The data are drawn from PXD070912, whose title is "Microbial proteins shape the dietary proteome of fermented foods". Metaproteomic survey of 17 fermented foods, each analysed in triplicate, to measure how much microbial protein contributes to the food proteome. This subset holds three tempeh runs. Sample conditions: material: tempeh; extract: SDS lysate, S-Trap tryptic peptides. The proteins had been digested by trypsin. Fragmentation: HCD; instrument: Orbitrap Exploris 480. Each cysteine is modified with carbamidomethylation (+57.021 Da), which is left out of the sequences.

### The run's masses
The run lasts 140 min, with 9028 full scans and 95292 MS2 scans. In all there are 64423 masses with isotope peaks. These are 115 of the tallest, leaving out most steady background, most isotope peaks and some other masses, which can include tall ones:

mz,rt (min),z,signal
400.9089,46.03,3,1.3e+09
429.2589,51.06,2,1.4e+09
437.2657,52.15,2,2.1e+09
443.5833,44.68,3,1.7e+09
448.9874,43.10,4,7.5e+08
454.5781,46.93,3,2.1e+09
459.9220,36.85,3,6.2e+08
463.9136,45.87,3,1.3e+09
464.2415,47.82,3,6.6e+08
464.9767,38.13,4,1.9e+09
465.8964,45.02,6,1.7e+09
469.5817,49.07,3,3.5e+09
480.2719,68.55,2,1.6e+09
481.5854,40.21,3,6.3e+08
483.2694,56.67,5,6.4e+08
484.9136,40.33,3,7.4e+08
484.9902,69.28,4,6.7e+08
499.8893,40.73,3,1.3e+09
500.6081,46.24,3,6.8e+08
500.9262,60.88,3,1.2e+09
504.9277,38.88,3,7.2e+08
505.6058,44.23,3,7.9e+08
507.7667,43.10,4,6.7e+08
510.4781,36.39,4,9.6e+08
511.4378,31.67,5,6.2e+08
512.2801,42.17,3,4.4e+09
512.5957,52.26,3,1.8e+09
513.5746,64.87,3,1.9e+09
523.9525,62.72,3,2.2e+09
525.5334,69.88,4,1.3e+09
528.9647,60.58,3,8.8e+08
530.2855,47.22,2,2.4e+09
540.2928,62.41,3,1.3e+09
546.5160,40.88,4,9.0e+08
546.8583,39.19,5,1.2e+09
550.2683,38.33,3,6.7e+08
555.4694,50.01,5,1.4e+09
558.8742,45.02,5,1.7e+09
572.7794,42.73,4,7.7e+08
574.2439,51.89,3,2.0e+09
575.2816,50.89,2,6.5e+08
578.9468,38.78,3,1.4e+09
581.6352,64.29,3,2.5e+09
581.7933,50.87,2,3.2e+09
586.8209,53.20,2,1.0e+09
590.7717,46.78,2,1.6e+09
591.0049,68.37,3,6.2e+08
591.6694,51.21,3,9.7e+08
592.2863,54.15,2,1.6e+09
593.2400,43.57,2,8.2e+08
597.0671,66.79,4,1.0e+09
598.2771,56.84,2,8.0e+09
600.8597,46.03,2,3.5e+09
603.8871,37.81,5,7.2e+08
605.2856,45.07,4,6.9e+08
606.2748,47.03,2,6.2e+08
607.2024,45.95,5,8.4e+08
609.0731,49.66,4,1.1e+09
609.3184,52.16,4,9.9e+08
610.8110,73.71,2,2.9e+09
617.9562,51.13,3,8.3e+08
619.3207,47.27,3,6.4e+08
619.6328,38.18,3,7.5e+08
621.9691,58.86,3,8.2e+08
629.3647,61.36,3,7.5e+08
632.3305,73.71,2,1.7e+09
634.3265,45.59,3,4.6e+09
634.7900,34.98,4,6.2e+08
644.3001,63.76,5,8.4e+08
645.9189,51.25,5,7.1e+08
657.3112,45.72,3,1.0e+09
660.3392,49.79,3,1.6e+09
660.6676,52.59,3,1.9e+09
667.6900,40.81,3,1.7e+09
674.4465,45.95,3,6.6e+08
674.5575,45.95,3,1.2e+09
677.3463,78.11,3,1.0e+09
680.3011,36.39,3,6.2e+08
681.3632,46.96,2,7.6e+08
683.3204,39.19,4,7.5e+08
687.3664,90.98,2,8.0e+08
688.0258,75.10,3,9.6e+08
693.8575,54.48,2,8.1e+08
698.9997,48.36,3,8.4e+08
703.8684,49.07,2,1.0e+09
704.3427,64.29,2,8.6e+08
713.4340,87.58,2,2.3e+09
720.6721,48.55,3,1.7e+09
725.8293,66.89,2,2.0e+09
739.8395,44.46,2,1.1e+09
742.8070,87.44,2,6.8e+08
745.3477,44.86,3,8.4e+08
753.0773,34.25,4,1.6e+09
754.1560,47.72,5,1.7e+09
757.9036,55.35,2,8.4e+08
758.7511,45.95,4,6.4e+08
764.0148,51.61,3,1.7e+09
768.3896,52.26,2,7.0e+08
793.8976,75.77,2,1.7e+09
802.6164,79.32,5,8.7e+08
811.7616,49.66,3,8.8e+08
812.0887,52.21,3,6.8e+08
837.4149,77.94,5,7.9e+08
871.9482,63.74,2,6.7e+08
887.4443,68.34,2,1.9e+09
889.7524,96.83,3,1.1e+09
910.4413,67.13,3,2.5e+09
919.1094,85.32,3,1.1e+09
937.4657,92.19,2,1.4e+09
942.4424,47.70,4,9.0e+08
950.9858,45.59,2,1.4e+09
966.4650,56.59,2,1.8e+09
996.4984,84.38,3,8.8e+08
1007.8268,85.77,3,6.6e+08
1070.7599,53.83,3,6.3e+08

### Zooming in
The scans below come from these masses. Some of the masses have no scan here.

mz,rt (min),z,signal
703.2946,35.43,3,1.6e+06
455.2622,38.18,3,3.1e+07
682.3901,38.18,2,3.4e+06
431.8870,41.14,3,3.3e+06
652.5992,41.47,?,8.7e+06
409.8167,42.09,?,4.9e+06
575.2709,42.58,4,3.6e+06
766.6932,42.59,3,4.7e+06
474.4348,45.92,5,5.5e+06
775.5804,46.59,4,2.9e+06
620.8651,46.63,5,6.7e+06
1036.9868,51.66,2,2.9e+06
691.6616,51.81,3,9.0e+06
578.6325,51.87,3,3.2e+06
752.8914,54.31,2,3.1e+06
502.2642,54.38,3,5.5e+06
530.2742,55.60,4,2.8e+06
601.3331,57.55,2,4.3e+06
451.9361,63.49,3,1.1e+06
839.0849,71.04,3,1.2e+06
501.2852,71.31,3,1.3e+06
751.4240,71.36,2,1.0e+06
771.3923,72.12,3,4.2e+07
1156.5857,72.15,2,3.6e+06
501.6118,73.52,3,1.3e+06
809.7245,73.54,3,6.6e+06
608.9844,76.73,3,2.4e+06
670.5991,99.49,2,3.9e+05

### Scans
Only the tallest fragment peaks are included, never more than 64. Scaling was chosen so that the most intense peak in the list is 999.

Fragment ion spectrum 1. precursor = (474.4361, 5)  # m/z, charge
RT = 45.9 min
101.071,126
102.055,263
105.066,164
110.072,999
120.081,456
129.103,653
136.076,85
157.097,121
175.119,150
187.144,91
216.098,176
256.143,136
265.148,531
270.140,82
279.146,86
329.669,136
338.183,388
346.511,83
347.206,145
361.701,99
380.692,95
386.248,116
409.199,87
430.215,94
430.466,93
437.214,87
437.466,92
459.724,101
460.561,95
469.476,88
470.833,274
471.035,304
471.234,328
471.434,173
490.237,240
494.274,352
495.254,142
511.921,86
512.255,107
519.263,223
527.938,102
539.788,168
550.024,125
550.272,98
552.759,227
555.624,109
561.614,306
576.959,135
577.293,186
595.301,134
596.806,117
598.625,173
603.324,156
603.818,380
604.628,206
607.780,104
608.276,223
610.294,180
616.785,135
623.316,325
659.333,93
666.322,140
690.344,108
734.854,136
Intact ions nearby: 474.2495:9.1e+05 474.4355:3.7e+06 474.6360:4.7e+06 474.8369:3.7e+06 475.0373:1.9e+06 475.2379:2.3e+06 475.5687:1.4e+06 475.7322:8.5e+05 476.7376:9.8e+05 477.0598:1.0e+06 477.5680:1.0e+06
Peptide: HKGSFETIHVQDATGHEFATR, 98%
Explained peaks: immonium H = 110.07 | immonium F = 120.08 | y4+ = 494.27 | precursor-NH3^5 iso1 = 471.23 | y5+ = 623.32 | y15+++ = 561.61 | precursor-NH3^5 = 471.04 | precursor-H2O^5 = 470.83 | immonium E = 102.06 | y13+++ = 490.24 | y10++ = 552.76 | b9++ = 519.26 | y11-NH3++ = 608.28 | y16+++ = 604.63 | precursor-NH3^5 iso2 = 471.43 | y1+ = 175.12 | y3+ = 347.21 | y12++ = 666.32 | y13++ = 734.85 | y11++ = 616.79 | immonium Q = 101.07 | b12++ = 690.34 | y11-H2O++ = 607.78 | y8++ = 459.72 | b12+++ = 460.56 | y6++ = 380.69 | y7++ = 409.20 | b5++ = 279.15 | b9+++ = 346.51 | b5-H2O++ = 270.14

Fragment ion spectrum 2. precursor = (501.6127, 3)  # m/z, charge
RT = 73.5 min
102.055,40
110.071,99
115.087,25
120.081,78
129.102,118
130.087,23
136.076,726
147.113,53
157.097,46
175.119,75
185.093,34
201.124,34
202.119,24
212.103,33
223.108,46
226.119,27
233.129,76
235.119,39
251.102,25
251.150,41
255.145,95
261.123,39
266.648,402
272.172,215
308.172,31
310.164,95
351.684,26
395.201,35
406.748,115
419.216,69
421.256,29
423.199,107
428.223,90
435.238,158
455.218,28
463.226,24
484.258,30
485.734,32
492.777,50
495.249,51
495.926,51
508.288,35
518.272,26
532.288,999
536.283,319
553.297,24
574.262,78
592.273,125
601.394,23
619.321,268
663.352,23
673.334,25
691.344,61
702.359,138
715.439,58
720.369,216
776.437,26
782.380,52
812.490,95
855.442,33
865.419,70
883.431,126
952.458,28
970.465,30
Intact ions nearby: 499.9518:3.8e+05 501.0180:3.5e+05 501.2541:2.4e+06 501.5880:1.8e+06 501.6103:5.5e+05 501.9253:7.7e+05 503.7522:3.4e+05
Peptide: HPEIDVPNLQ[Deamidated]VIK, 75% / HPEIDVPN[Deamidated]LQVIK, 10% / other, 15%
Explained peaks (best match): b5+ = 592.27 | y1-H2O+ = 129.10 | y7++ = 406.75 | immonium H = 110.07 | y7+ = 812.49 | b5-H2O+ = 574.26 | b6+ = 691.34 | y6+ = 715.44 | y1+ = 147.11 | immonium E = 102.06 | b2+ = 235.12 | b6-H2O+ = 673.33 | y1-NH3+ = 130.09 | a6+ = 663.35 | y5+ = 601.39

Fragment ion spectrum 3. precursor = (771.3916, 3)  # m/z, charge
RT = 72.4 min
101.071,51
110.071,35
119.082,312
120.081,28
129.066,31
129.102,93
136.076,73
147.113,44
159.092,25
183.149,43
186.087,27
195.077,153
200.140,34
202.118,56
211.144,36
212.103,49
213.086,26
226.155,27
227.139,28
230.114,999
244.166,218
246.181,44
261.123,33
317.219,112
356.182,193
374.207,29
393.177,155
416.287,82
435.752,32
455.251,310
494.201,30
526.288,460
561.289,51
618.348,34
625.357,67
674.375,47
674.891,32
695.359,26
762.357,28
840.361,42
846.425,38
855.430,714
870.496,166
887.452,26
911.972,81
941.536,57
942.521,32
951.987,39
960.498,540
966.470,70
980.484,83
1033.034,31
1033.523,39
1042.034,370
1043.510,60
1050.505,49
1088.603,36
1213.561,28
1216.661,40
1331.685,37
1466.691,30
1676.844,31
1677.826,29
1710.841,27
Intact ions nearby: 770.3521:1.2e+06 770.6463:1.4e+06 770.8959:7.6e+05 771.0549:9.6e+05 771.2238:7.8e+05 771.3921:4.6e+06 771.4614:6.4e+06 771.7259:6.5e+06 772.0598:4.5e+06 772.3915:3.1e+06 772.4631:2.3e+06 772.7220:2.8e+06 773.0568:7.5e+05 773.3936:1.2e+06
Peptide: TQYPLPGSHDQFAPVLSTEPK, 99%
Explained peaks: b2+ = 230.11 | y16++ = 855.43 | y18++ = 960.50 | y19++ = 1042.03 | y2+ = 244.17 | y3-NH3+ = 356.18 | y8+ = 870.50 | b3+ = 393.18 | y1-H2O+ = 129.10 | y17++ = 911.97 | immonium Y = 136.08 | y9+ = 941.54 | a2+ = 202.12 | immonium Q = 101.07 | y5+ = 561.29 | b2-H2O+ = 212.10 | y6+ = 674.38 | y1+ = 147.11 | internal PL-CO = 183.15 | y11+ = 1216.66 | y18-NH3++ = 951.99 | y19-NH3++ = 1033.52 | y16-H2O++ = 846.43 | y12+ = 1331.69 | internal PL = 211.14 | y10+ = 1088.60 | immonium H = 110.07 | internal YP = 261.12 | y8++ = 435.75 | y19-H2O++ = 1033.03 | internal PGSHD = 494.20 | internal YPL = 374.21 | y2-NH3+ = 227.14 | immonium F = 120.08 | y2-H2O+ = 226.16 | b2-NH3+ = 213.09

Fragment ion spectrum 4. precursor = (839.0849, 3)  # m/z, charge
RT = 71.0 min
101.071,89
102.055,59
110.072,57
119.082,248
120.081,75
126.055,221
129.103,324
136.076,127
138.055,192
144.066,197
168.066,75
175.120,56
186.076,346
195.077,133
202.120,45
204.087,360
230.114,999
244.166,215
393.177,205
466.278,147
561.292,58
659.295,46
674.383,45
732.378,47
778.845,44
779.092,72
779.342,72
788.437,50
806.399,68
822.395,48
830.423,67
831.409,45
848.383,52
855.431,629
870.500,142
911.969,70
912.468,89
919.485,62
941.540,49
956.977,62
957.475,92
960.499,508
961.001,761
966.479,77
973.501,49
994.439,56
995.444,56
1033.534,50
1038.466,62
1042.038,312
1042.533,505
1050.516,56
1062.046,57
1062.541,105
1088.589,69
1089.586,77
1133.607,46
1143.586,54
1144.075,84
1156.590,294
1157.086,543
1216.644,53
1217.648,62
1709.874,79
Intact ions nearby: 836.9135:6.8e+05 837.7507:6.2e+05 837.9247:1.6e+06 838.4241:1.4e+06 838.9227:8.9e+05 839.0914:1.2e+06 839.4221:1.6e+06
Peptide: TQYPLPGSHDQFAPVLSTEPK with O-linked sugar of composition HexNAc1 (+203.079 Da); the site is not settled, 90%
Explained peaks: b2+ = 230.11 | y18++ iso1 = 961.00 | y16++ = 855.43 | Y0++ iso1 = 1157.09 | y18++ = 960.50 | y19++ iso1 = 1042.53 | HexNAc oxonium = 204.09 | HexNAc-H2O oxonium = 186.08 | y1-H2O+ = 129.10 | y19++ = 1042.04 | Y0++ = 1156.59 | y2+ = 244.17 | b3+ = 393.18 | HexNAc fragment oxonium = 144.07 | HexNAc fragment oxonium = 138.06 | y8+ = 870.50 | immonium Y = 136.08 | y17++ iso1 = 912.47 | immonium Q = 101.07 | y16+ = 1709.87 | y10+ iso1 = 1089.59 | immonium F = 120.08 | HexNAc-2H2O oxonium = 168.07 | y17++ = 911.97 | y10+ = 1088.59 | y11+ iso1 = 1217.65 | immonium E = 102.06 | y5+ = 561.29 | immonium H = 110.07 | y11+ = 1216.64 | y19-NH3++ = 1033.53 | y9+ = 941.54 | a2+ = 202.12 | y6+ = 674.38

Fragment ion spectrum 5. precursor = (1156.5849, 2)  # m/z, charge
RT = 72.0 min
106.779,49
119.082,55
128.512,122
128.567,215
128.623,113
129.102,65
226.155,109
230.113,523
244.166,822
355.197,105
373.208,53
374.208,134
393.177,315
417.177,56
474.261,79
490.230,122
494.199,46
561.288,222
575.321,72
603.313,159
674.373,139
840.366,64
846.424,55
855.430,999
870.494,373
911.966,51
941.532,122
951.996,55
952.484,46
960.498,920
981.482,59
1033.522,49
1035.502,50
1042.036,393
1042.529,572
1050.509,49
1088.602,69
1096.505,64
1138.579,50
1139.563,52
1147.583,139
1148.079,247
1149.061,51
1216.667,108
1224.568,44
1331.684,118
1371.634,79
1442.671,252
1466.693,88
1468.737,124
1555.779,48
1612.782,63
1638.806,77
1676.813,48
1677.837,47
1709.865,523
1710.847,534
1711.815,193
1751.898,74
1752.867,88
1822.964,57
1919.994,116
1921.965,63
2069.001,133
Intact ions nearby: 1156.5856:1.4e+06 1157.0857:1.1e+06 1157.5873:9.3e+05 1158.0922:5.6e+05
The same neutral mass as scan 3, in a different charge state and at about the same time. The peaks in common include that scan's y9+, y10+, y11+, y12+, y16++, y17++, y18++ and y19++.
Peptide: TQYPLPGSHDQFAPVLSTEPK, 99%
Explained peaks: y16++ = 855.43 | y18++ = 960.50 | y2+ = 244.17 | y19++ iso1 = 1042.53 | y16+ = 1709.87 | b2+ = 230.11 | y19++ = 1042.04 | y8+ = 870.49 | b3+ = 393.18 | b13+ = 1442.67 | precursor-NH3++ = 1148.08 | y5+ = 561.29 | b5+ = 603.31 | precursor-H2O++ = 1147.58 | y6+ = 674.37 | internal YPL = 374.21 | b19+ = 2069.00 | y13+ = 1468.74 | b4+ = 490.23 | y9+ = 941.53 | y12+ = 1331.68 | y18+ = 1919.99 | y2-H2O+ = 226.16 | y11+ = 1216.67 | y3-H2O+ = 355.20 | b12+ = 1371.63 | y4+ = 474.26 | b15+ = 1638.81 | a5+ = 575.32 | y10+ = 1088.60 | y1-H2O+ = 129.10 | b10+ = 1096.51 | b18-H2O+ = 1921.97 | y15+ = 1612.78 | b9+ = 981.48 | y18-NH3++ = 952.00 | y16-H2O++ = 846.42 | y3+ = 373.21 | y17++ = 911.97 | y19-NH3++ = 1033.52 | y14+ = 1555.78 | internal PGSHD = 494.20 | b11+ = 1224.57

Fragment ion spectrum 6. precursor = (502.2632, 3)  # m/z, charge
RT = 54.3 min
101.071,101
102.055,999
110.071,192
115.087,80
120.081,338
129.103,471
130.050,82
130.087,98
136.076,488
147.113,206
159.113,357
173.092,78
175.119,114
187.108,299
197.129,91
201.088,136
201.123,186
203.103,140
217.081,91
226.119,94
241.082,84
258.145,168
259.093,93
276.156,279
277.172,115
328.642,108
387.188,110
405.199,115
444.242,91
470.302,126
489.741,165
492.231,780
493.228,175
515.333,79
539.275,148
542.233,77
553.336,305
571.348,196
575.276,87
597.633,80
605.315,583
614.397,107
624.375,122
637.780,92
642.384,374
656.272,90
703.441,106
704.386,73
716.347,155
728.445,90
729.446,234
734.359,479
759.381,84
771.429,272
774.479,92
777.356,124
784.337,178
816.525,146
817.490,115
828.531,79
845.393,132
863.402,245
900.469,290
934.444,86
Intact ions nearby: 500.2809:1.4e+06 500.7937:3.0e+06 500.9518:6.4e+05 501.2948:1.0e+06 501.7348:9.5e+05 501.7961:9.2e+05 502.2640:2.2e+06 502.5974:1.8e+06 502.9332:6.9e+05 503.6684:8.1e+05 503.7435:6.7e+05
Peptide: KLDLTAEELSEEK, 99%
Explained peaks: immonium E = 102.06 | y4+ = 492.23 | y5+ = 605.32 | y6+ = 734.36 | y1-H2O+ = 129.10 | b6+ = 642.38 | b5-H2O+ = 553.34 | b8+ = 900.47 | y2+ = 276.16 | b7+ = 771.43 | y7+ = 863.40 | y1+ = 147.11 | b5+ = 571.35 | internal LS = 201.12 | y2-H2O+ = 258.15 | y6-H2O+ = 716.35 | y3++ = 203.10 | internal AE = 201.09 | y7-H2O+ = 845.39 | b4+ = 470.30 | b6-H2O+ = 624.38 | y3+ = 405.20 | b5-H2O++ = 277.17 | y3-H2O+ = 387.19 | y1-NH3+ = 130.09 | internal EE = 259.09 | internal SE = 217.08 | y8+ = 934.44 | internal EE-H2O = 241.08 | internal TA = 173.09

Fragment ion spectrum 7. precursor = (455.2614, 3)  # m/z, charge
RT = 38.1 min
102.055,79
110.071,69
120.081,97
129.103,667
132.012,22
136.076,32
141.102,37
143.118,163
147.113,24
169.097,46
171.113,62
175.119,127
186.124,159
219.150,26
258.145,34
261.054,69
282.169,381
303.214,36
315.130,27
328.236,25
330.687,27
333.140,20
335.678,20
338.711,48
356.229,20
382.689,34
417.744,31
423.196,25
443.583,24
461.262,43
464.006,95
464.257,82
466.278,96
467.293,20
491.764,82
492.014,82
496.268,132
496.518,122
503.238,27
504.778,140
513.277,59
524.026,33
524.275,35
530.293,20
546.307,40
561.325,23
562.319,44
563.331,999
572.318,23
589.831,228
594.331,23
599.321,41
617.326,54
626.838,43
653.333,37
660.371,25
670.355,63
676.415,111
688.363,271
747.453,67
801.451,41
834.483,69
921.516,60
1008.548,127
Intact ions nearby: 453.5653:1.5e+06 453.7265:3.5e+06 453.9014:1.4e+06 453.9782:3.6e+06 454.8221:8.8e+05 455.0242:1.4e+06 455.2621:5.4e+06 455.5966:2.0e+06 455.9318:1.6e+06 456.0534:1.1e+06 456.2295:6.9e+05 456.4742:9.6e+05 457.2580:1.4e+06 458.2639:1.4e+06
Peptide: GKGISSSALPYKR, 99%
Explained peaks: y4+ = 563.33 | y4++ = 282.17 | b8+ = 688.36 | y11++ = 589.83 | internal GI-CO = 143.12 | b2+ = 186.12 | y9++ = 504.78 | y9-NH3++ = 496.27 | y1+ = 175.12 | y9+ = 1008.55 | y5+ = 676.42 | y3+ = 466.28 | y7+ = 834.48 | y6+ = 747.45 | b8-H2O+ = 670.36 | internal GI = 171.11 | y8+ = 921.52 | b7+ = 617.33 | y5++ = 338.71 | b2-NH3+ = 169.10 | y8++ = 461.26 | b7-H2O+ = 599.32 | b9+ = 801.45 | y4-NH3+ = 546.31 | y2+ = 303.21 | internal GIS = 258.15 | immonium Y = 136.08 | y7++ = 417.74 | a4+ = 328.24 | a8+ = 660.37 | y10++ = 561.33 | internal SSSA = 333.14 | b6+ = 530.29 | b8-H2O++ = 335.68 | b4+ = 356.23

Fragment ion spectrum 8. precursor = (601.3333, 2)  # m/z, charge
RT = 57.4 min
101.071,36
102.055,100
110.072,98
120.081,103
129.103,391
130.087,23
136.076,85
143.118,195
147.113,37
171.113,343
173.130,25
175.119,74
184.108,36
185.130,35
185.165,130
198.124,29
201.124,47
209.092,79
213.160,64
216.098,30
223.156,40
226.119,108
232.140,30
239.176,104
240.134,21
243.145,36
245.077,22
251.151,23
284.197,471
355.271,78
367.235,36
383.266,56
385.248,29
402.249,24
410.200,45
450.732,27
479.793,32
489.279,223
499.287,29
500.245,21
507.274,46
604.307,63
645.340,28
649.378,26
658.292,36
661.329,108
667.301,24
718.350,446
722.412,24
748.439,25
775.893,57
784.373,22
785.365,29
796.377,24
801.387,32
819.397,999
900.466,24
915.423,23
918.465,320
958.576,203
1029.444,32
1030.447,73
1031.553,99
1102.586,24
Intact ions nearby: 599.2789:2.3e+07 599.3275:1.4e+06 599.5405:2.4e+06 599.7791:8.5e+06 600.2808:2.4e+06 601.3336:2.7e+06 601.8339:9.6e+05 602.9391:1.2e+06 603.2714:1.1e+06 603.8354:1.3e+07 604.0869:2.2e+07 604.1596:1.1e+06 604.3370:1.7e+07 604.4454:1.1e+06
Peptide: VALVTGGDSGIGR, 99%
Explained peaks: y9+ = 819.40 | b3+ = 284.20 | y8+ = 718.35 | b2+ = 171.11 | y10+ = 918.47 | y5+ = 489.28 | a2+ = 143.12 | internal LV-CO = 185.17 | y7+ = 661.33 | y11+ = 1031.55 | a4+ = 355.27 | y1+ = 175.12 | internal LV = 213.16 | y6+ = 604.31 | b4+ = 383.27 | internal VT = 201.12 | y11-H2O++ = 507.27 | y9++ = 410.20 | internal AL = 185.13 | y9-H2O+ = 801.39 | internal TGG = 216.10 | y2+ = 232.14 | internal ALVT = 385.25 | y10-H2O++ = 450.73 | internal VT-CO = 173.13 | y12+ = 1102.59 | y4+ = 402.25

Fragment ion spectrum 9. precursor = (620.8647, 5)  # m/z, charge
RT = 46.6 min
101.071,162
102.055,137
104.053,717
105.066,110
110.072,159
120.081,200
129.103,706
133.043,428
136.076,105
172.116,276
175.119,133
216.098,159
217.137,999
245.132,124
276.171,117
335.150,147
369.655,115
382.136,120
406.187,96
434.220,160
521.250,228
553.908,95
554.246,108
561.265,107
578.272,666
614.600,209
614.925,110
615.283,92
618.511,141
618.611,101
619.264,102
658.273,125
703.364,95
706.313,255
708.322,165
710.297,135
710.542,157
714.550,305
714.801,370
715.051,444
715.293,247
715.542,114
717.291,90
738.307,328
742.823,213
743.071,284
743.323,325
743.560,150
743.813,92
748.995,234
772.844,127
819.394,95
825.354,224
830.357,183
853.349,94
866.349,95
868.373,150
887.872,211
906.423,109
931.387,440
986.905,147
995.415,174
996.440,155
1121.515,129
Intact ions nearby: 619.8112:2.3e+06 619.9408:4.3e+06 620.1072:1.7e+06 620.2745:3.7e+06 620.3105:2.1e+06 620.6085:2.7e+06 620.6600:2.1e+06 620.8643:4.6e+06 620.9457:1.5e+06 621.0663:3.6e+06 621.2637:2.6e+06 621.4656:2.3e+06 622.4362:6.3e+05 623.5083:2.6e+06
Peptide: MIDEHPNLCQSDDECMKKGSGNFCAR selected as M+1, 85% / other, 15%
Explained peaks: a2+ = 217.14 | immonium M = 104.05 | y16++ = 931.39 | immonium C(cam) = 133.04 | y21+++ = 825.35 | y15++ = 887.87 | immonium F = 120.08 | y14++ = 830.36 | y17++ = 995.42 | y12++ = 708.32 | immonium Q = 101.07 | immonium H = 110.07 | y8+ = 868.37 | y17-NH3++ = 986.91 | immonium E = 102.06 | y1+ = 175.12 | y13++ = 772.84 | b2+ = 245.13 | internal DEH = 382.14 | y14+++ iso1 = 554.25 | y3+ = 406.19 | y14+++ = 553.91 | y18+++ = 717.29

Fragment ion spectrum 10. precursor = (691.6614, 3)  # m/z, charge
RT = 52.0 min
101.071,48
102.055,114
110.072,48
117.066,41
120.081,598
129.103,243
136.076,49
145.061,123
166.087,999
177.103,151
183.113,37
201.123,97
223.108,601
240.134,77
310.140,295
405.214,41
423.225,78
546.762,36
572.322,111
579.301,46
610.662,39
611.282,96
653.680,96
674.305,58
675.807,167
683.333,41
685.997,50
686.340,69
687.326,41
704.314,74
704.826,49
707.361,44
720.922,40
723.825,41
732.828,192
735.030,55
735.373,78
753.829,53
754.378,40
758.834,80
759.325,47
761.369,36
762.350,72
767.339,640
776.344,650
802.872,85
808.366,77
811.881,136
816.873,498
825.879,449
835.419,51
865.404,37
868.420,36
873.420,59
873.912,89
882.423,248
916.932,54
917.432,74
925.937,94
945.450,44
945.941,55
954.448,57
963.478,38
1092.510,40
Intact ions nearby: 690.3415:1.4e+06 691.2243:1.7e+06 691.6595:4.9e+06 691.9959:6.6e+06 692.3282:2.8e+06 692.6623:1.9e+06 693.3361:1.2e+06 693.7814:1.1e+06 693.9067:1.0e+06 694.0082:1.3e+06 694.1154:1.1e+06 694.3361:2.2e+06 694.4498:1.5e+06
Peptide: KQGQHQQQEEEGGSVLSGF, 99%
Explained peaks: y1+ = 166.09 | b14++ = 776.34 | b14-H2O++ = 767.34 | y2+ = 223.11 | b2-H2O++ = 120.08 | b15-H2O++ = 816.87 | b15++ = 825.88 | y3+ = 310.14 | b16++ = 882.42 | b13++ = 732.83 | b11++ = 675.81 | internal GS = 145.06 | immonium E = 102.06 | internal LS = 201.12 | b10++ = 611.28 | b17++ = 925.94 | b16-NH3++ = 873.91 | y4+ = 423.23 | b2-NH3+ = 240.13 | b12++ = 704.31 | b17-NH3++ = 917.43 | b16-H2O++ = 873.42 | b18++ = 954.45 | b18-NH3++ = 945.94 | b17-H2O++ = 916.93 | b7+ = 835.42 | immonium Q = 101.07 | immonium H = 110.07 | b5+ = 579.30 | b6+ = 707.36 | internal GS-CO = 117.07 | b13-H2O++ = 723.83 | y4-H2O+ = 405.21 | b8+ = 963.48 | internal LS-H2O = 183.11 | b9++ = 546.76

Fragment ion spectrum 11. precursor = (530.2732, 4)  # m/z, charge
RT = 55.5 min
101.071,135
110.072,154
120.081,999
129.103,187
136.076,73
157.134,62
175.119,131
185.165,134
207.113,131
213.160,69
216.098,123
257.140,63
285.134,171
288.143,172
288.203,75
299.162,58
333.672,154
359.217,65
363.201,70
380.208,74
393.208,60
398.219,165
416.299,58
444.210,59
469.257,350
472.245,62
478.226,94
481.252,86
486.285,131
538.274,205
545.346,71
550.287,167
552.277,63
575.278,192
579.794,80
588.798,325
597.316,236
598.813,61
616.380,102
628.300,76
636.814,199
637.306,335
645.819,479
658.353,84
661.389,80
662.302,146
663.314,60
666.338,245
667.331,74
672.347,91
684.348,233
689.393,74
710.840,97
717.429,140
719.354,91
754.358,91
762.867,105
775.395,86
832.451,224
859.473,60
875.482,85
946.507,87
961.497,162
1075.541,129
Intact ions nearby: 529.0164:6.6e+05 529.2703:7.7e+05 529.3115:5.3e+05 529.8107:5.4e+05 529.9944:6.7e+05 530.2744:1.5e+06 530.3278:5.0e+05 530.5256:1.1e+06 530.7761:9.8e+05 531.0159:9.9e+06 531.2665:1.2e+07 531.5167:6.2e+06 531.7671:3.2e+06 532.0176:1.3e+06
Peptide: LVSPNSHHLNPFISPDSTR, 99%
Explained peaks: immonium F = 120.08 | y5+ = 575.28 | y5++ = 288.14 | b10++ = 550.29 | immonium H = 110.07 | a2+ = 185.17 | y1+ = 175.12 | y4+ = 478.23 | b12++ = 672.35 | y7+ = 775.40 | y3+ = 363.20 | b2+ = 213.16 | b11++ = 598.81
Likely also present: HFLAQSFNTNEDTAEKLR [z=4] - b2+ = 285.13 | y2+ = 288.20 | b3+ = 398.22 | y3+ = 416.30 | b4+ = 469.26 | b5+ = 597.32 | y5+ = 616.38 | b6+ = 684.35 | y6+ = 717.43 | y7+ = 832.45 | y8+ = 961.50 | y9+ = 1075.54

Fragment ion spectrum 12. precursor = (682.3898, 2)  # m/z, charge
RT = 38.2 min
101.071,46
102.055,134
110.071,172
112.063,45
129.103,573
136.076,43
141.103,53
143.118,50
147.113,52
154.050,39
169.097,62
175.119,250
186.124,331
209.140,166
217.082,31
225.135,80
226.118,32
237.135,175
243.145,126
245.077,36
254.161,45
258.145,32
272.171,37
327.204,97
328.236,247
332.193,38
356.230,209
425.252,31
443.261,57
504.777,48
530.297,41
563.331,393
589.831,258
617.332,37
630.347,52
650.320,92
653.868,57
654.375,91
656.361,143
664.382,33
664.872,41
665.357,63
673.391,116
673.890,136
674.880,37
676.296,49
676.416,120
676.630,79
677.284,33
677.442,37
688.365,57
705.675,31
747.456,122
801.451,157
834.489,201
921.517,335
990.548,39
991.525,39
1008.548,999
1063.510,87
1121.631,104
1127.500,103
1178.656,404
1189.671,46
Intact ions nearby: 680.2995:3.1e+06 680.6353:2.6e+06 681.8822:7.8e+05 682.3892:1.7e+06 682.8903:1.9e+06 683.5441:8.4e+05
The same neutral mass as scan 7, in a different charge state and at about the same time. Shared peaks include scan 7's y4+, y5+, y6+, y7+, y8+, y9+, y9++ and y11++.
Peptide: GKGISSSALPYKR, 99%
Explained peaks: y9+ = 1008.55 | y11+ = 1178.66 | y4+ = 563.33 | y8+ = 921.52 | b2+ = 186.12 | y11++ = 589.83 | y1+ = 175.12 | a4+ = 328.24 | b4+ = 356.23 | y7+ = 834.49 | b9+ = 801.45 | precursor-H2O++ iso1 = 673.89 | b3+ = 243.15 | y6+ = 747.46 | y5+ = 676.42 | precursor-H2O++ = 673.39 | y10+ = 1121.63 | b3-H2O+ = 225.14 | b2-NH3+ = 169.10 | b8+ = 688.37 | b5+ = 443.26 | y9++ = 504.78 | immonium Y = 136.08 | b6+ = 530.30 | y9-NH3+ = 991.53 | b7+ = 617.33 | b3-NH3+ = 226.12 | internal GIS = 258.15 | b5-H2O+ = 425.25

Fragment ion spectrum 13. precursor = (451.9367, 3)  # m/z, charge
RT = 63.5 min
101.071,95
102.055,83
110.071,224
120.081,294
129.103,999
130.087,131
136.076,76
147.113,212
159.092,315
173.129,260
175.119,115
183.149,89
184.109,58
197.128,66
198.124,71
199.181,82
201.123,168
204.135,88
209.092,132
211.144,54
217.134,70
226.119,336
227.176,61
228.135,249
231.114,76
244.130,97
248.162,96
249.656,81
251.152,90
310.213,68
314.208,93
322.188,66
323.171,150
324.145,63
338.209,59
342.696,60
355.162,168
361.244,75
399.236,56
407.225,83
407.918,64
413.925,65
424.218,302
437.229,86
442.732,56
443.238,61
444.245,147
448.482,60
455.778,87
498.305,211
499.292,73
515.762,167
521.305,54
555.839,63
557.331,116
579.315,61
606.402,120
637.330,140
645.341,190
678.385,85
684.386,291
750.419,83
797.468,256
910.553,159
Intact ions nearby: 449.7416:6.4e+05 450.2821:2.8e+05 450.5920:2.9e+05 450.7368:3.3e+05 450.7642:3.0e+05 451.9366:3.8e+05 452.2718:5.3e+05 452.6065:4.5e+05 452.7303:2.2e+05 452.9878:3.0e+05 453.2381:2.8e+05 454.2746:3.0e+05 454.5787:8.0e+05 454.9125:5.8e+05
Peptide: DKSIILWHLTK, 99%
Explained peaks: y1-H2O+ = 129.10 | b2-H2O+ = 226.12 | immonium W = 159.09 | y5+ = 684.39 | y6+ = 797.47 | immonium H = 110.07 | y1+ = 147.11 | y4+ = 498.31 | y7+ = 910.55 | b4+ = 444.25 | y1-NH3+ = 130.09 | b5+ = 557.33 | b2+ = 244.13 | y2+ = 248.16 | internal SII = 314.21 | y7++ = 455.78 | internal LWH = 437.23 | y4++ = 249.66 | y3+ = 361.24 | y9++ = 555.84 | y5++ = 342.70 | y6++ = 399.24

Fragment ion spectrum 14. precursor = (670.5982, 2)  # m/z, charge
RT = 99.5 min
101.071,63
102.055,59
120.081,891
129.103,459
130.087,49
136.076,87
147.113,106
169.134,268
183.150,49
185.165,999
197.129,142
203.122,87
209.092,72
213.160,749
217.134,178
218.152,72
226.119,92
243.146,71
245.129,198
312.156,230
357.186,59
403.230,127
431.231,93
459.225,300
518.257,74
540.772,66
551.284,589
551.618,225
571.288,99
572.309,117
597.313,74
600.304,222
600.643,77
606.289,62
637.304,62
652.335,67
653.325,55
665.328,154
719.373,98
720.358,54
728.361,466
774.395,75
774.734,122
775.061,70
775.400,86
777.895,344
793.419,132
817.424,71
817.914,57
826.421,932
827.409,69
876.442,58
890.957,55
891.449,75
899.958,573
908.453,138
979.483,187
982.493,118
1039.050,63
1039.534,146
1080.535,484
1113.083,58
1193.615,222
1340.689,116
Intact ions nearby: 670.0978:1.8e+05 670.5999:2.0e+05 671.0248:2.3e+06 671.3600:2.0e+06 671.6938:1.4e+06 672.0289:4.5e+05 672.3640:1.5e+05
Peptide: no confident match

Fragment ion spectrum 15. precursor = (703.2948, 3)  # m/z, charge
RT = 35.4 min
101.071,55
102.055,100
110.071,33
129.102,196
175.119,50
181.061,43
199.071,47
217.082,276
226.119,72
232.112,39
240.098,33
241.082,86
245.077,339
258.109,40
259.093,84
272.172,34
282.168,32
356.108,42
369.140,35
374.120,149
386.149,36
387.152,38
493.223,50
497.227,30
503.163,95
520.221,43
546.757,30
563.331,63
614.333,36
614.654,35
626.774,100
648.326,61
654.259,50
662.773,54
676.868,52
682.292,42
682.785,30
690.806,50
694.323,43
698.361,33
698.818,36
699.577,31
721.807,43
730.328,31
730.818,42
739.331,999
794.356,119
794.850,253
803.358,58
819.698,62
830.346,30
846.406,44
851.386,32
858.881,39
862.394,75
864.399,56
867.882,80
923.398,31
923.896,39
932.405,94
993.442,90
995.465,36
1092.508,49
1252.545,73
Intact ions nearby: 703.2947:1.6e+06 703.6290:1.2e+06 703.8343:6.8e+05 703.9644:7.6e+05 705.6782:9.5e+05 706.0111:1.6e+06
Peptide: DEEEQPQCVETDKGCQR, 99%
Explained peaks: y12++ = 739.33 | b2+ = 245.08 | a2+ = 217.08 | y13-NH3++ = 794.85 | b3+ = 374.12 | y13-H2O++ = 794.36 | immonium E = 102.06 | y10++ = 626.77 | b4+ = 503.16 | y15++ = 932.41 | y8+ = 993.44 | internal EE-H2O = 241.08 | internal EE = 259.09 | y14++ = 867.88 | y10+ = 1252.55 | internal QP = 226.12 | y5+ = 648.33 | y13++ = 803.36 | y7+ = 864.40 | immonium Q = 101.07 | y11++ = 690.81 | y1+ = 175.12 | y9+ = 1092.51 | y12-NH3++ = 730.82 | y11-NH3++ = 682.29 | b3-H2O+ = 356.11 | internal EQ = 258.11 | y15-NH3++ = 923.90 | y14-H2O++ = 858.88 | internal EEQ = 387.15 | internal PQC = 386.15 | internal EEQ-H2O = 369.14 | internal EQ-H2O = 240.10 | y15-H2O++ = 923.40 | y12-H2O++ = 730.33 | y8++ = 497.23 | y9++ = 546.76

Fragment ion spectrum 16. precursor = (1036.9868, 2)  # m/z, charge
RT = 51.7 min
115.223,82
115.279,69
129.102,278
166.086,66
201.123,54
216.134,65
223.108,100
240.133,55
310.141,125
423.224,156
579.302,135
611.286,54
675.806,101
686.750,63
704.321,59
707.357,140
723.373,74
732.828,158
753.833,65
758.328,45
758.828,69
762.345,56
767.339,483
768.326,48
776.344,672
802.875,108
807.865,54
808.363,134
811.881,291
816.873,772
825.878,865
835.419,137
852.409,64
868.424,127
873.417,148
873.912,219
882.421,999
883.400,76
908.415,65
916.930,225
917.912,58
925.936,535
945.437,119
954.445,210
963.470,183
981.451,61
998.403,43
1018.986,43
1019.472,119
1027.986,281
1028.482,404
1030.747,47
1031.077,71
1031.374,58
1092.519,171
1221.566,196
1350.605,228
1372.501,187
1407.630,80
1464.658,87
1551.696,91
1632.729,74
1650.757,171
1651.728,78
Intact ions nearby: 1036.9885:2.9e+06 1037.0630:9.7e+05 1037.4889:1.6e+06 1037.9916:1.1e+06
Same neutral mass as scan 10, at another charge and at about the same time. Recurring here: scan 10's b15++, b16++, b17++, b18++, y1+, y2+, y3+ and y4+.
Peptide: KQGQHQQQEEEGGSVLSGF, 99%
Explained peaks: b16++ = 882.42 | b15++ = 825.88 | b15-H2O++ = 816.87 | b14++ = 776.34 | b17++ = 925.94 | b14-H2O++ = 767.34 | precursor-NH3++ = 1028.48 | precursor-H2O++ = 1027.99 | b11+ = 1350.61 | b17-H2O++ = 916.93 | b16-NH3++ = 873.91 | b18++ = 954.45 | b10+ = 1221.57 | b8+ = 963.47 | b15+ = 1650.76 | b9+ = 1092.52 | b13++ = 732.83 | y4+ = 423.22 | b16-H2O++ = 873.42 | b6+ = 707.36 | b7+ = 835.42 | b5+ = 579.30 | y3+ = 310.14 | b18-H2O++ = 945.44 | b11++ = 675.81 | y2+ = 223.11 | b14+ = 1551.70 | b13+ = 1464.66 | b12+ = 1407.63 | y8+ = 723.37 | b15-H2O+ = 1632.73 | y1+ = 166.09 | y9+ = 852.41 | y10+ = 981.45 | b12++ = 704.32 | b2-NH3+ = 240.13 | y15-NH3++ = 807.87 | b10++ = 611.29 | internal LS = 201.12

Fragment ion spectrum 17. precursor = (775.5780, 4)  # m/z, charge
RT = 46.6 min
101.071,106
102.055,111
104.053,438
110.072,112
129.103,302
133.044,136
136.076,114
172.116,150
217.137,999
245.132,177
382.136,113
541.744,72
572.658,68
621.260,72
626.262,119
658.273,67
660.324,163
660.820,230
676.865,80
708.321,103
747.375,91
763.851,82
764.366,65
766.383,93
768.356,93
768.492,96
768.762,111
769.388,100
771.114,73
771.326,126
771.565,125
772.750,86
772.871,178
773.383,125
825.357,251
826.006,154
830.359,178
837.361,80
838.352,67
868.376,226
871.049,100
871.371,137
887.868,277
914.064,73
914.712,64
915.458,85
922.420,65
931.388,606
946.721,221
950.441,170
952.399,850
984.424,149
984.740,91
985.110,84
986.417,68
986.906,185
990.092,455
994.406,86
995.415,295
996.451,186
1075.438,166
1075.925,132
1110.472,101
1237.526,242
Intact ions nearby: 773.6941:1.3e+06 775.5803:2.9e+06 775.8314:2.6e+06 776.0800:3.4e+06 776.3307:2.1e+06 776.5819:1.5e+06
Peptide: MIDEHPNLCQSDDECMKKGSGNFCAR, 99%
Explained peaks: a2+ = 217.14 | y24+++ = 952.40 | y16++ = 931.39 | y25+++ = 990.09 | immonium M = 104.05 | y17++ = 995.42 | y15++ = 887.87 | y21+++ = 825.36 | y21++ = 1237.53 | y8+ = 868.38 | y17-NH3++ = 986.91 | y14++ = 830.36 | b2+ = 245.13 | b8+ = 950.44 | y18++ = 1075.44 | immonium C(cam) = 133.04 | precursor-NH3++++ = 771.33 | b5+ = 626.26 | internal DEH = 382.14 | immonium H = 110.07 | immonium E = 102.06 | immonium Q = 101.07 | y12++ = 708.32 | b9+ = 1110.47 | y22+++ = 871.05 | y13-H2O++ = 763.85 | b7+ = 837.36 | y23+++ = 914.06 | y16+++ = 621.26 | y17-H2O++ = 986.42

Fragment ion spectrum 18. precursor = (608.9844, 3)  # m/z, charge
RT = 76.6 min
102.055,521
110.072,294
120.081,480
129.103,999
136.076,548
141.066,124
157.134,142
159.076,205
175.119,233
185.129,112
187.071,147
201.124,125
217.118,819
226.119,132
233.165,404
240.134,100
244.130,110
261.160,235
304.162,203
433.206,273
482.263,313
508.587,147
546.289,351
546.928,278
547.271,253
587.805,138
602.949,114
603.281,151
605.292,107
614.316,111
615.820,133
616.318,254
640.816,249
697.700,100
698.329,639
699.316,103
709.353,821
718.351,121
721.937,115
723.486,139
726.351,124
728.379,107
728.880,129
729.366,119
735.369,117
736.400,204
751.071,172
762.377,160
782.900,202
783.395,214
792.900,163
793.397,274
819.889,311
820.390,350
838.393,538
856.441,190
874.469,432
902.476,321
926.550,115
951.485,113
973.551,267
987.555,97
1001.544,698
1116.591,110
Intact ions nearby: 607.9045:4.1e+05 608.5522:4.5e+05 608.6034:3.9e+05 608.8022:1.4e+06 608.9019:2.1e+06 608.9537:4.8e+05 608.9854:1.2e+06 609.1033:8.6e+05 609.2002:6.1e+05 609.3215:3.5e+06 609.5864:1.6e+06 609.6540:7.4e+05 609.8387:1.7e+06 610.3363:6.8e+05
Peptide: LFLKEDQLEYLEER, 99%
Explained peaks: y5+ = 709.35 | immonium Y = 136.08 | y6+ = 838.39 | immonium E = 102.06 | immonium F = 120.08 | b7+ = 874.47 | a2+ = 233.17 | y4+ = 546.29 | y6-H2O+ = 820.39 | y3+ = 433.21 | b2+ = 261.16 | y1+ = 175.12 | y12++ iso1 = 783.40 | y2+ = 304.16 | y12++ = 782.90 | y13++ = 856.44 | y11++ = 726.35 | y7+ = 951.49 | b9+ = 1116.59 | b8+ = 987.56

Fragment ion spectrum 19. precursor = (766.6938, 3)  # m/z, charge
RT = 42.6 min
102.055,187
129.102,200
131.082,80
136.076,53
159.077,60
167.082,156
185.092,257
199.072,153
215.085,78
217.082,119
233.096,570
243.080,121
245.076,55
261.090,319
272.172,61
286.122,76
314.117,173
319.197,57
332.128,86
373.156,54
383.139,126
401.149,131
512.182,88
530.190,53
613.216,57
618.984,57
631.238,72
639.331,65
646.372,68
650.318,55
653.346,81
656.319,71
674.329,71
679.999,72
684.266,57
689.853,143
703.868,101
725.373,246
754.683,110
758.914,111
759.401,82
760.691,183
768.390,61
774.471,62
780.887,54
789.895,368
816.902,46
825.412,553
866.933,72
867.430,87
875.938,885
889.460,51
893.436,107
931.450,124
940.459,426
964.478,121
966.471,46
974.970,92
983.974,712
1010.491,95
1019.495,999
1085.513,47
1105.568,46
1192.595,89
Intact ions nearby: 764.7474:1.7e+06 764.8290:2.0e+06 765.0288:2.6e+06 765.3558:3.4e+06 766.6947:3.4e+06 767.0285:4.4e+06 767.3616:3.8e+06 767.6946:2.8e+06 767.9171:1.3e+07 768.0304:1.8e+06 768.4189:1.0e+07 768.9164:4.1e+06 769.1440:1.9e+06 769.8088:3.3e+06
Peptide: EMASETAEATANKAGEMKEATK, 99%
Explained peaks: y20++ = 1019.50 | y17++ = 875.94 | y19++ = 983.97 | a2+ = 233.10 | y16++ = 825.41 | y18++ = 940.46 | y15++ = 789.90 | b2+ = 261.09 | y14++ = 725.37 | y1-H2O+ = 129.10 | a1+ = 102.06 | precursor-H2O+++ = 760.69 | b3-H2O+ = 314.12 | internal SE-H2O = 199.07 | y13++ = 689.85 | b4-H2O+ = 401.15 | y18-H2O++ = 931.45 | y9+ = 964.48 | b2-H2O+ = 243.08 | internal SE = 217.08 | y8+ = 893.44 | y20-H2O++ = 1010.49 | y19-H2O++ = 974.97 | y17-NH3++ = 867.43 | b3+ = 332.13 | internal AS-CO = 131.08 | y17-H2O++ = 866.93 | y20+++ = 680.00 | b6-H2O+ = 631.24 | y19+++ = 656.32 | y12++ = 639.33 | internal AS = 159.08 | y3+ = 319.20 | y15-H2O++ = 780.89 | b5-H2O+ = 530.19 | y16-NH3++ = 816.90

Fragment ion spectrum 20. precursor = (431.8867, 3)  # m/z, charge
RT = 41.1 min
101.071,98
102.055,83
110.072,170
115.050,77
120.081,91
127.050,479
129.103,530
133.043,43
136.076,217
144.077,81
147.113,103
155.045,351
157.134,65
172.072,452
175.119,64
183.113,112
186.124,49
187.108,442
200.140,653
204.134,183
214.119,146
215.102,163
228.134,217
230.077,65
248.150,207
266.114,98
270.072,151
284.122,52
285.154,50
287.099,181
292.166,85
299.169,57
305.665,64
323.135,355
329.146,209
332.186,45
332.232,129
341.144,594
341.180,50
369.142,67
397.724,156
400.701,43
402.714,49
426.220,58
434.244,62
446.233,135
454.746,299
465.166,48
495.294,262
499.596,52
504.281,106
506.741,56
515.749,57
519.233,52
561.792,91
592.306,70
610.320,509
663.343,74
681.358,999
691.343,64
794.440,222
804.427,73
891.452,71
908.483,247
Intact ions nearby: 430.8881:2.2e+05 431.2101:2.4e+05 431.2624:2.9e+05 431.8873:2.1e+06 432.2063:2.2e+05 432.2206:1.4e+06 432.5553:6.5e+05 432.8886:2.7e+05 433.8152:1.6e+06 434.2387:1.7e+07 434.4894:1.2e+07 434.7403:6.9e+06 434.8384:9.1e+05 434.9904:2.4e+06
Peptide: GNDVNLADYKGK, 99%
Explained peaks: y6+ = 681.36 | internal NL-CO = 200.14 | y1-H2O+ = 129.10 | y5+ = 610.32 | b2+ = 172.07 | y2-NH3+ = 187.11 | b2-NH3+ = 155.05 | y8++ = 454.75 | y4+ = 495.29 | y8+ = 908.48 | y7+ = 794.44 | internal NL = 228.13 | immonium Y = 136.08 | internal NDV = 329.15 | y4++ = 248.15 | y2+ = 204.13 | b3+ = 287.10 | internal DV = 215.10 | y7++ = 397.72 | b3-NH3+ = 270.07 | internal VN = 214.12 | y8-NH3++ = 446.23 | y3+ = 332.23 | y9++ = 504.28 | y1+ = 147.11 | y10++ = 561.79 | internal YK = 292.17 | a2+ = 144.08 | y6-H2O+ = 663.34 | y8-NH3+ = 891.45 | y5-H2O+ = 592.31 | b4-NH3+ = 369.14 | internal ND = 230.08 | y5++ = 305.67 | internal NLA = 299.17 | y6++ = 341.18 | y2-H2O+ = 186.12

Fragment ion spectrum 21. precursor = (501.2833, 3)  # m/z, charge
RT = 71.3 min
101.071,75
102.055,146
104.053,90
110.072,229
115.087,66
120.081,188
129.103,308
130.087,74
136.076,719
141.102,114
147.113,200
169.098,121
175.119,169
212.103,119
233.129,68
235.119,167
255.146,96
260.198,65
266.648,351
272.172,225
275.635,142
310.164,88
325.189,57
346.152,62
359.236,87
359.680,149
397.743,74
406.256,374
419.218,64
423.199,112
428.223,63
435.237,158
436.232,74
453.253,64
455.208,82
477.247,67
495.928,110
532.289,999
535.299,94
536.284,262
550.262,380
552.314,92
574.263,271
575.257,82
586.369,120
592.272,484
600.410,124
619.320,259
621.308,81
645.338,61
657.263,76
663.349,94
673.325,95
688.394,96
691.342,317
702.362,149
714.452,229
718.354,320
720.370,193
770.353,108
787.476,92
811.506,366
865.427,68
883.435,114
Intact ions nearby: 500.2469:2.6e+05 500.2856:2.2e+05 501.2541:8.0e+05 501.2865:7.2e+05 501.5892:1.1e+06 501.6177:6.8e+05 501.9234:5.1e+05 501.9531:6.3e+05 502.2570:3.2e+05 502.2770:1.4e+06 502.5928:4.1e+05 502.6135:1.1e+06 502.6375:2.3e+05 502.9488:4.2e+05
Peptide: HPEIDVPNLQVIK, 99%
Explained peaks: b5+ = 592.27 | y7++ = 406.26 | y7+ = 811.51 | b6+ = 691.34 | y1-H2O+ = 129.10 | b5-H2O+ = 574.26 | y6+ = 714.45 | immonium H = 110.07 | y1+ = 147.11 | b2+ = 235.12 | immonium E = 102.06 | y5+ = 600.41 | b6-H2O+ = 673.33 | a6+ = 663.35 | internal PNLQV = 552.31 | immonium Q = 101.07 | y1-NH3+ = 130.09 | y7-NH3++ = 397.74 | b4+ = 477.25 | y2+ = 260.20 | b3-H2O+ = 346.15 | internal PNL = 325.19

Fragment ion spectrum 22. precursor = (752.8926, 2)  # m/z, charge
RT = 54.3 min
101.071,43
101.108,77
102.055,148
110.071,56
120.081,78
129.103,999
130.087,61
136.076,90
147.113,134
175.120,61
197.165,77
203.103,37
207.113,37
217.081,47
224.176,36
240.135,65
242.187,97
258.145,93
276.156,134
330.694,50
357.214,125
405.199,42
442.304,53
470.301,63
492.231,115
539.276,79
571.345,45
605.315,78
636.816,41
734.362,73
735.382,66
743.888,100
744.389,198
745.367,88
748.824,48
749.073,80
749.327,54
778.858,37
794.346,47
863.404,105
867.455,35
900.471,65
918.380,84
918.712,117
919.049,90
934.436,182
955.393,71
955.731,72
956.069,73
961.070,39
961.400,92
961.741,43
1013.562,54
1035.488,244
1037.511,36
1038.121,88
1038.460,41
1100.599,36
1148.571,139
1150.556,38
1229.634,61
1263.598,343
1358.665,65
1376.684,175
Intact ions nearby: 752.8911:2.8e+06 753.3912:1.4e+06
The same neutral mass as scan 6, in a different charge state and at about the same time. Shared peaks include that scan's y1+, y2+, y3+, y4+, y5+, y6+, y7+ and y8+.
Peptide: KLDLTAEELSEEK, 99%
Explained peaks: y1-H2O+ = 129.10 | y11+ = 1263.60 | y9+ = 1035.49 | y8+ = 934.44 | y12+ = 1376.68 | immonium E = 102.06 | y10+ = 1148.57 | y1+ = 147.11 | y2+ = 276.16 | b3+ = 357.21 | y4+ = 492.23 | y7+ = 863.40 | precursor-H2O++ = 743.89 | b2+ = 242.19 | y2-H2O+ = 258.15 | y5+ = 605.32 | a1+ = 101.11 | y6+ = 734.36 | b8+ = 900.47 | b12+ = 1358.67 | b4+ = 470.30 | y1-NH3+ = 130.09 | b11+ = 1229.63 | b9+ = 1013.56 | a4+ = 442.30 | internal SE = 217.08 | b5+ = 571.35 | y3+ = 405.20 | b2-H2O+ = 224.18

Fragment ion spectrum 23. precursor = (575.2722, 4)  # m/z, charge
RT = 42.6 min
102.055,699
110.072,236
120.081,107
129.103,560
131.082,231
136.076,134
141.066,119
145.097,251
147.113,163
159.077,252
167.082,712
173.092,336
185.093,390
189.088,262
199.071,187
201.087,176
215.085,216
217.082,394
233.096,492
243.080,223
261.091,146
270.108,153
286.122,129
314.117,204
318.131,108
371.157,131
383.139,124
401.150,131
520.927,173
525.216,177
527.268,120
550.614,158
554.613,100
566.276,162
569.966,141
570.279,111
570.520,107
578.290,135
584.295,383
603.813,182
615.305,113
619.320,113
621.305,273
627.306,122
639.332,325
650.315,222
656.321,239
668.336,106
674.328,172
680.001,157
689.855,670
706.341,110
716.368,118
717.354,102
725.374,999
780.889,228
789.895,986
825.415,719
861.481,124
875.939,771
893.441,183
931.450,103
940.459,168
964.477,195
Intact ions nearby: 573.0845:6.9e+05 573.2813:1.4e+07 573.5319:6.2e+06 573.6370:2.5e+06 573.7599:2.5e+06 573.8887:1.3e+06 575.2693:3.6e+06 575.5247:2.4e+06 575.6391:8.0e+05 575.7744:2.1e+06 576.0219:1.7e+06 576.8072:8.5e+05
Same neutral mass as scan 19, in a different charge state and at about the same time. Shared peaks include that scan's y13++, y14++, y15++, y16++, y17++, y18++, y19+++ and y20+++.
Peptide: EMASETAEATANKAGEMKEATK, 99%
Explained peaks: y14++ = 725.37 | y15++ = 789.90 | y17++ = 875.94 | y16++ = 825.42 | a1+ = 102.06 | y13++ = 689.86 | y1-H2O+ = 129.10 | a2+ = 233.10 | internal SE = 217.08 | y17+++ = 584.30 | internal TA = 173.09 | y12++ = 639.33 | internal SE-CO = 189.09 | internal AS = 159.08 | internal TA-CO = 145.10 | y19+++ = 656.32 | internal AS-CO = 131.08 | y15-H2O++ = 780.89 | b2-H2O+ = 243.08 | b3-H2O+ = 314.12 | y9+ = 964.48 | internal SE-H2O = 199.07 | y8+ = 893.44 | y11++ = 603.81 | internal AE = 201.09 | y18++ = 940.46 | y1+ = 147.11 | y16+++ = 550.61 | y20+++ = 680.00 | b2+ = 261.09 | b4-H2O+ = 401.15 | y18+++ = 627.31 | internal AS-H2O = 141.07 | y14-H2O++ = 716.37 | internal SET = 318.13 | y18-H2O++ = 931.45

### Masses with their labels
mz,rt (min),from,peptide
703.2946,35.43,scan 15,DEEEQPQCVETDKGCQR
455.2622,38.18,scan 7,GKGISSSALPYKR
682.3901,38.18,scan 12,GKGISSSALPYKR
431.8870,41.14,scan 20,GNDVNLADYKGK
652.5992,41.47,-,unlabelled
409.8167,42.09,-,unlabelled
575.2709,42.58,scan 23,EMASETAEATANKAGEMKEATK
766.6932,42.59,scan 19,EMASETAEATANKAGEMKEATK
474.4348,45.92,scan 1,HKGSFETIHVQDATGHEFATR
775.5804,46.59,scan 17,MIDEHPNLCQSDDECMKKGSGNFCAR
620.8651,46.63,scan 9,MIDEHPNLCQSDDECMKKGSGNFCAR selected as M+1
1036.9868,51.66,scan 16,KQGQHQQQEEEGGSVLSGF
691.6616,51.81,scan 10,KQGQHQQQEEEGGSVLSGF
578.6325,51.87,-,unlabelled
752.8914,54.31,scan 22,KLDLTAEELSEEK
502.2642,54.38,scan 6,KLDLTAEELSEEK
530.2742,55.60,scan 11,LVSPNSHHLNPFISPDSTR
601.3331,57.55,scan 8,VALVTGGDSGIGR
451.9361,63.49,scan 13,DKSIILWHLTK
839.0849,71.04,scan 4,"TQYPLPGSHDQFAPVLSTEPK, carrying O-linked sugar of composition HexNAc1 (+203.079 Da) at an undetermined site"
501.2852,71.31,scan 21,HPEIDVPNLQVIK
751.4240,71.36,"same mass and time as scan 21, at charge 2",HPEIDVPNLQVIK
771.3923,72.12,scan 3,TQYPLPGSHDQFAPVLSTEPK
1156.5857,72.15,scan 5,TQYPLPGSHDQFAPVLSTEPK
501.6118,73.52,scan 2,HPEIDVPNLQ[Deamidated]VIK (site uncertain)
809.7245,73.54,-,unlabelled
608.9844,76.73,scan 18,LFLKEDQLEYLEER
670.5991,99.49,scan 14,unlabelled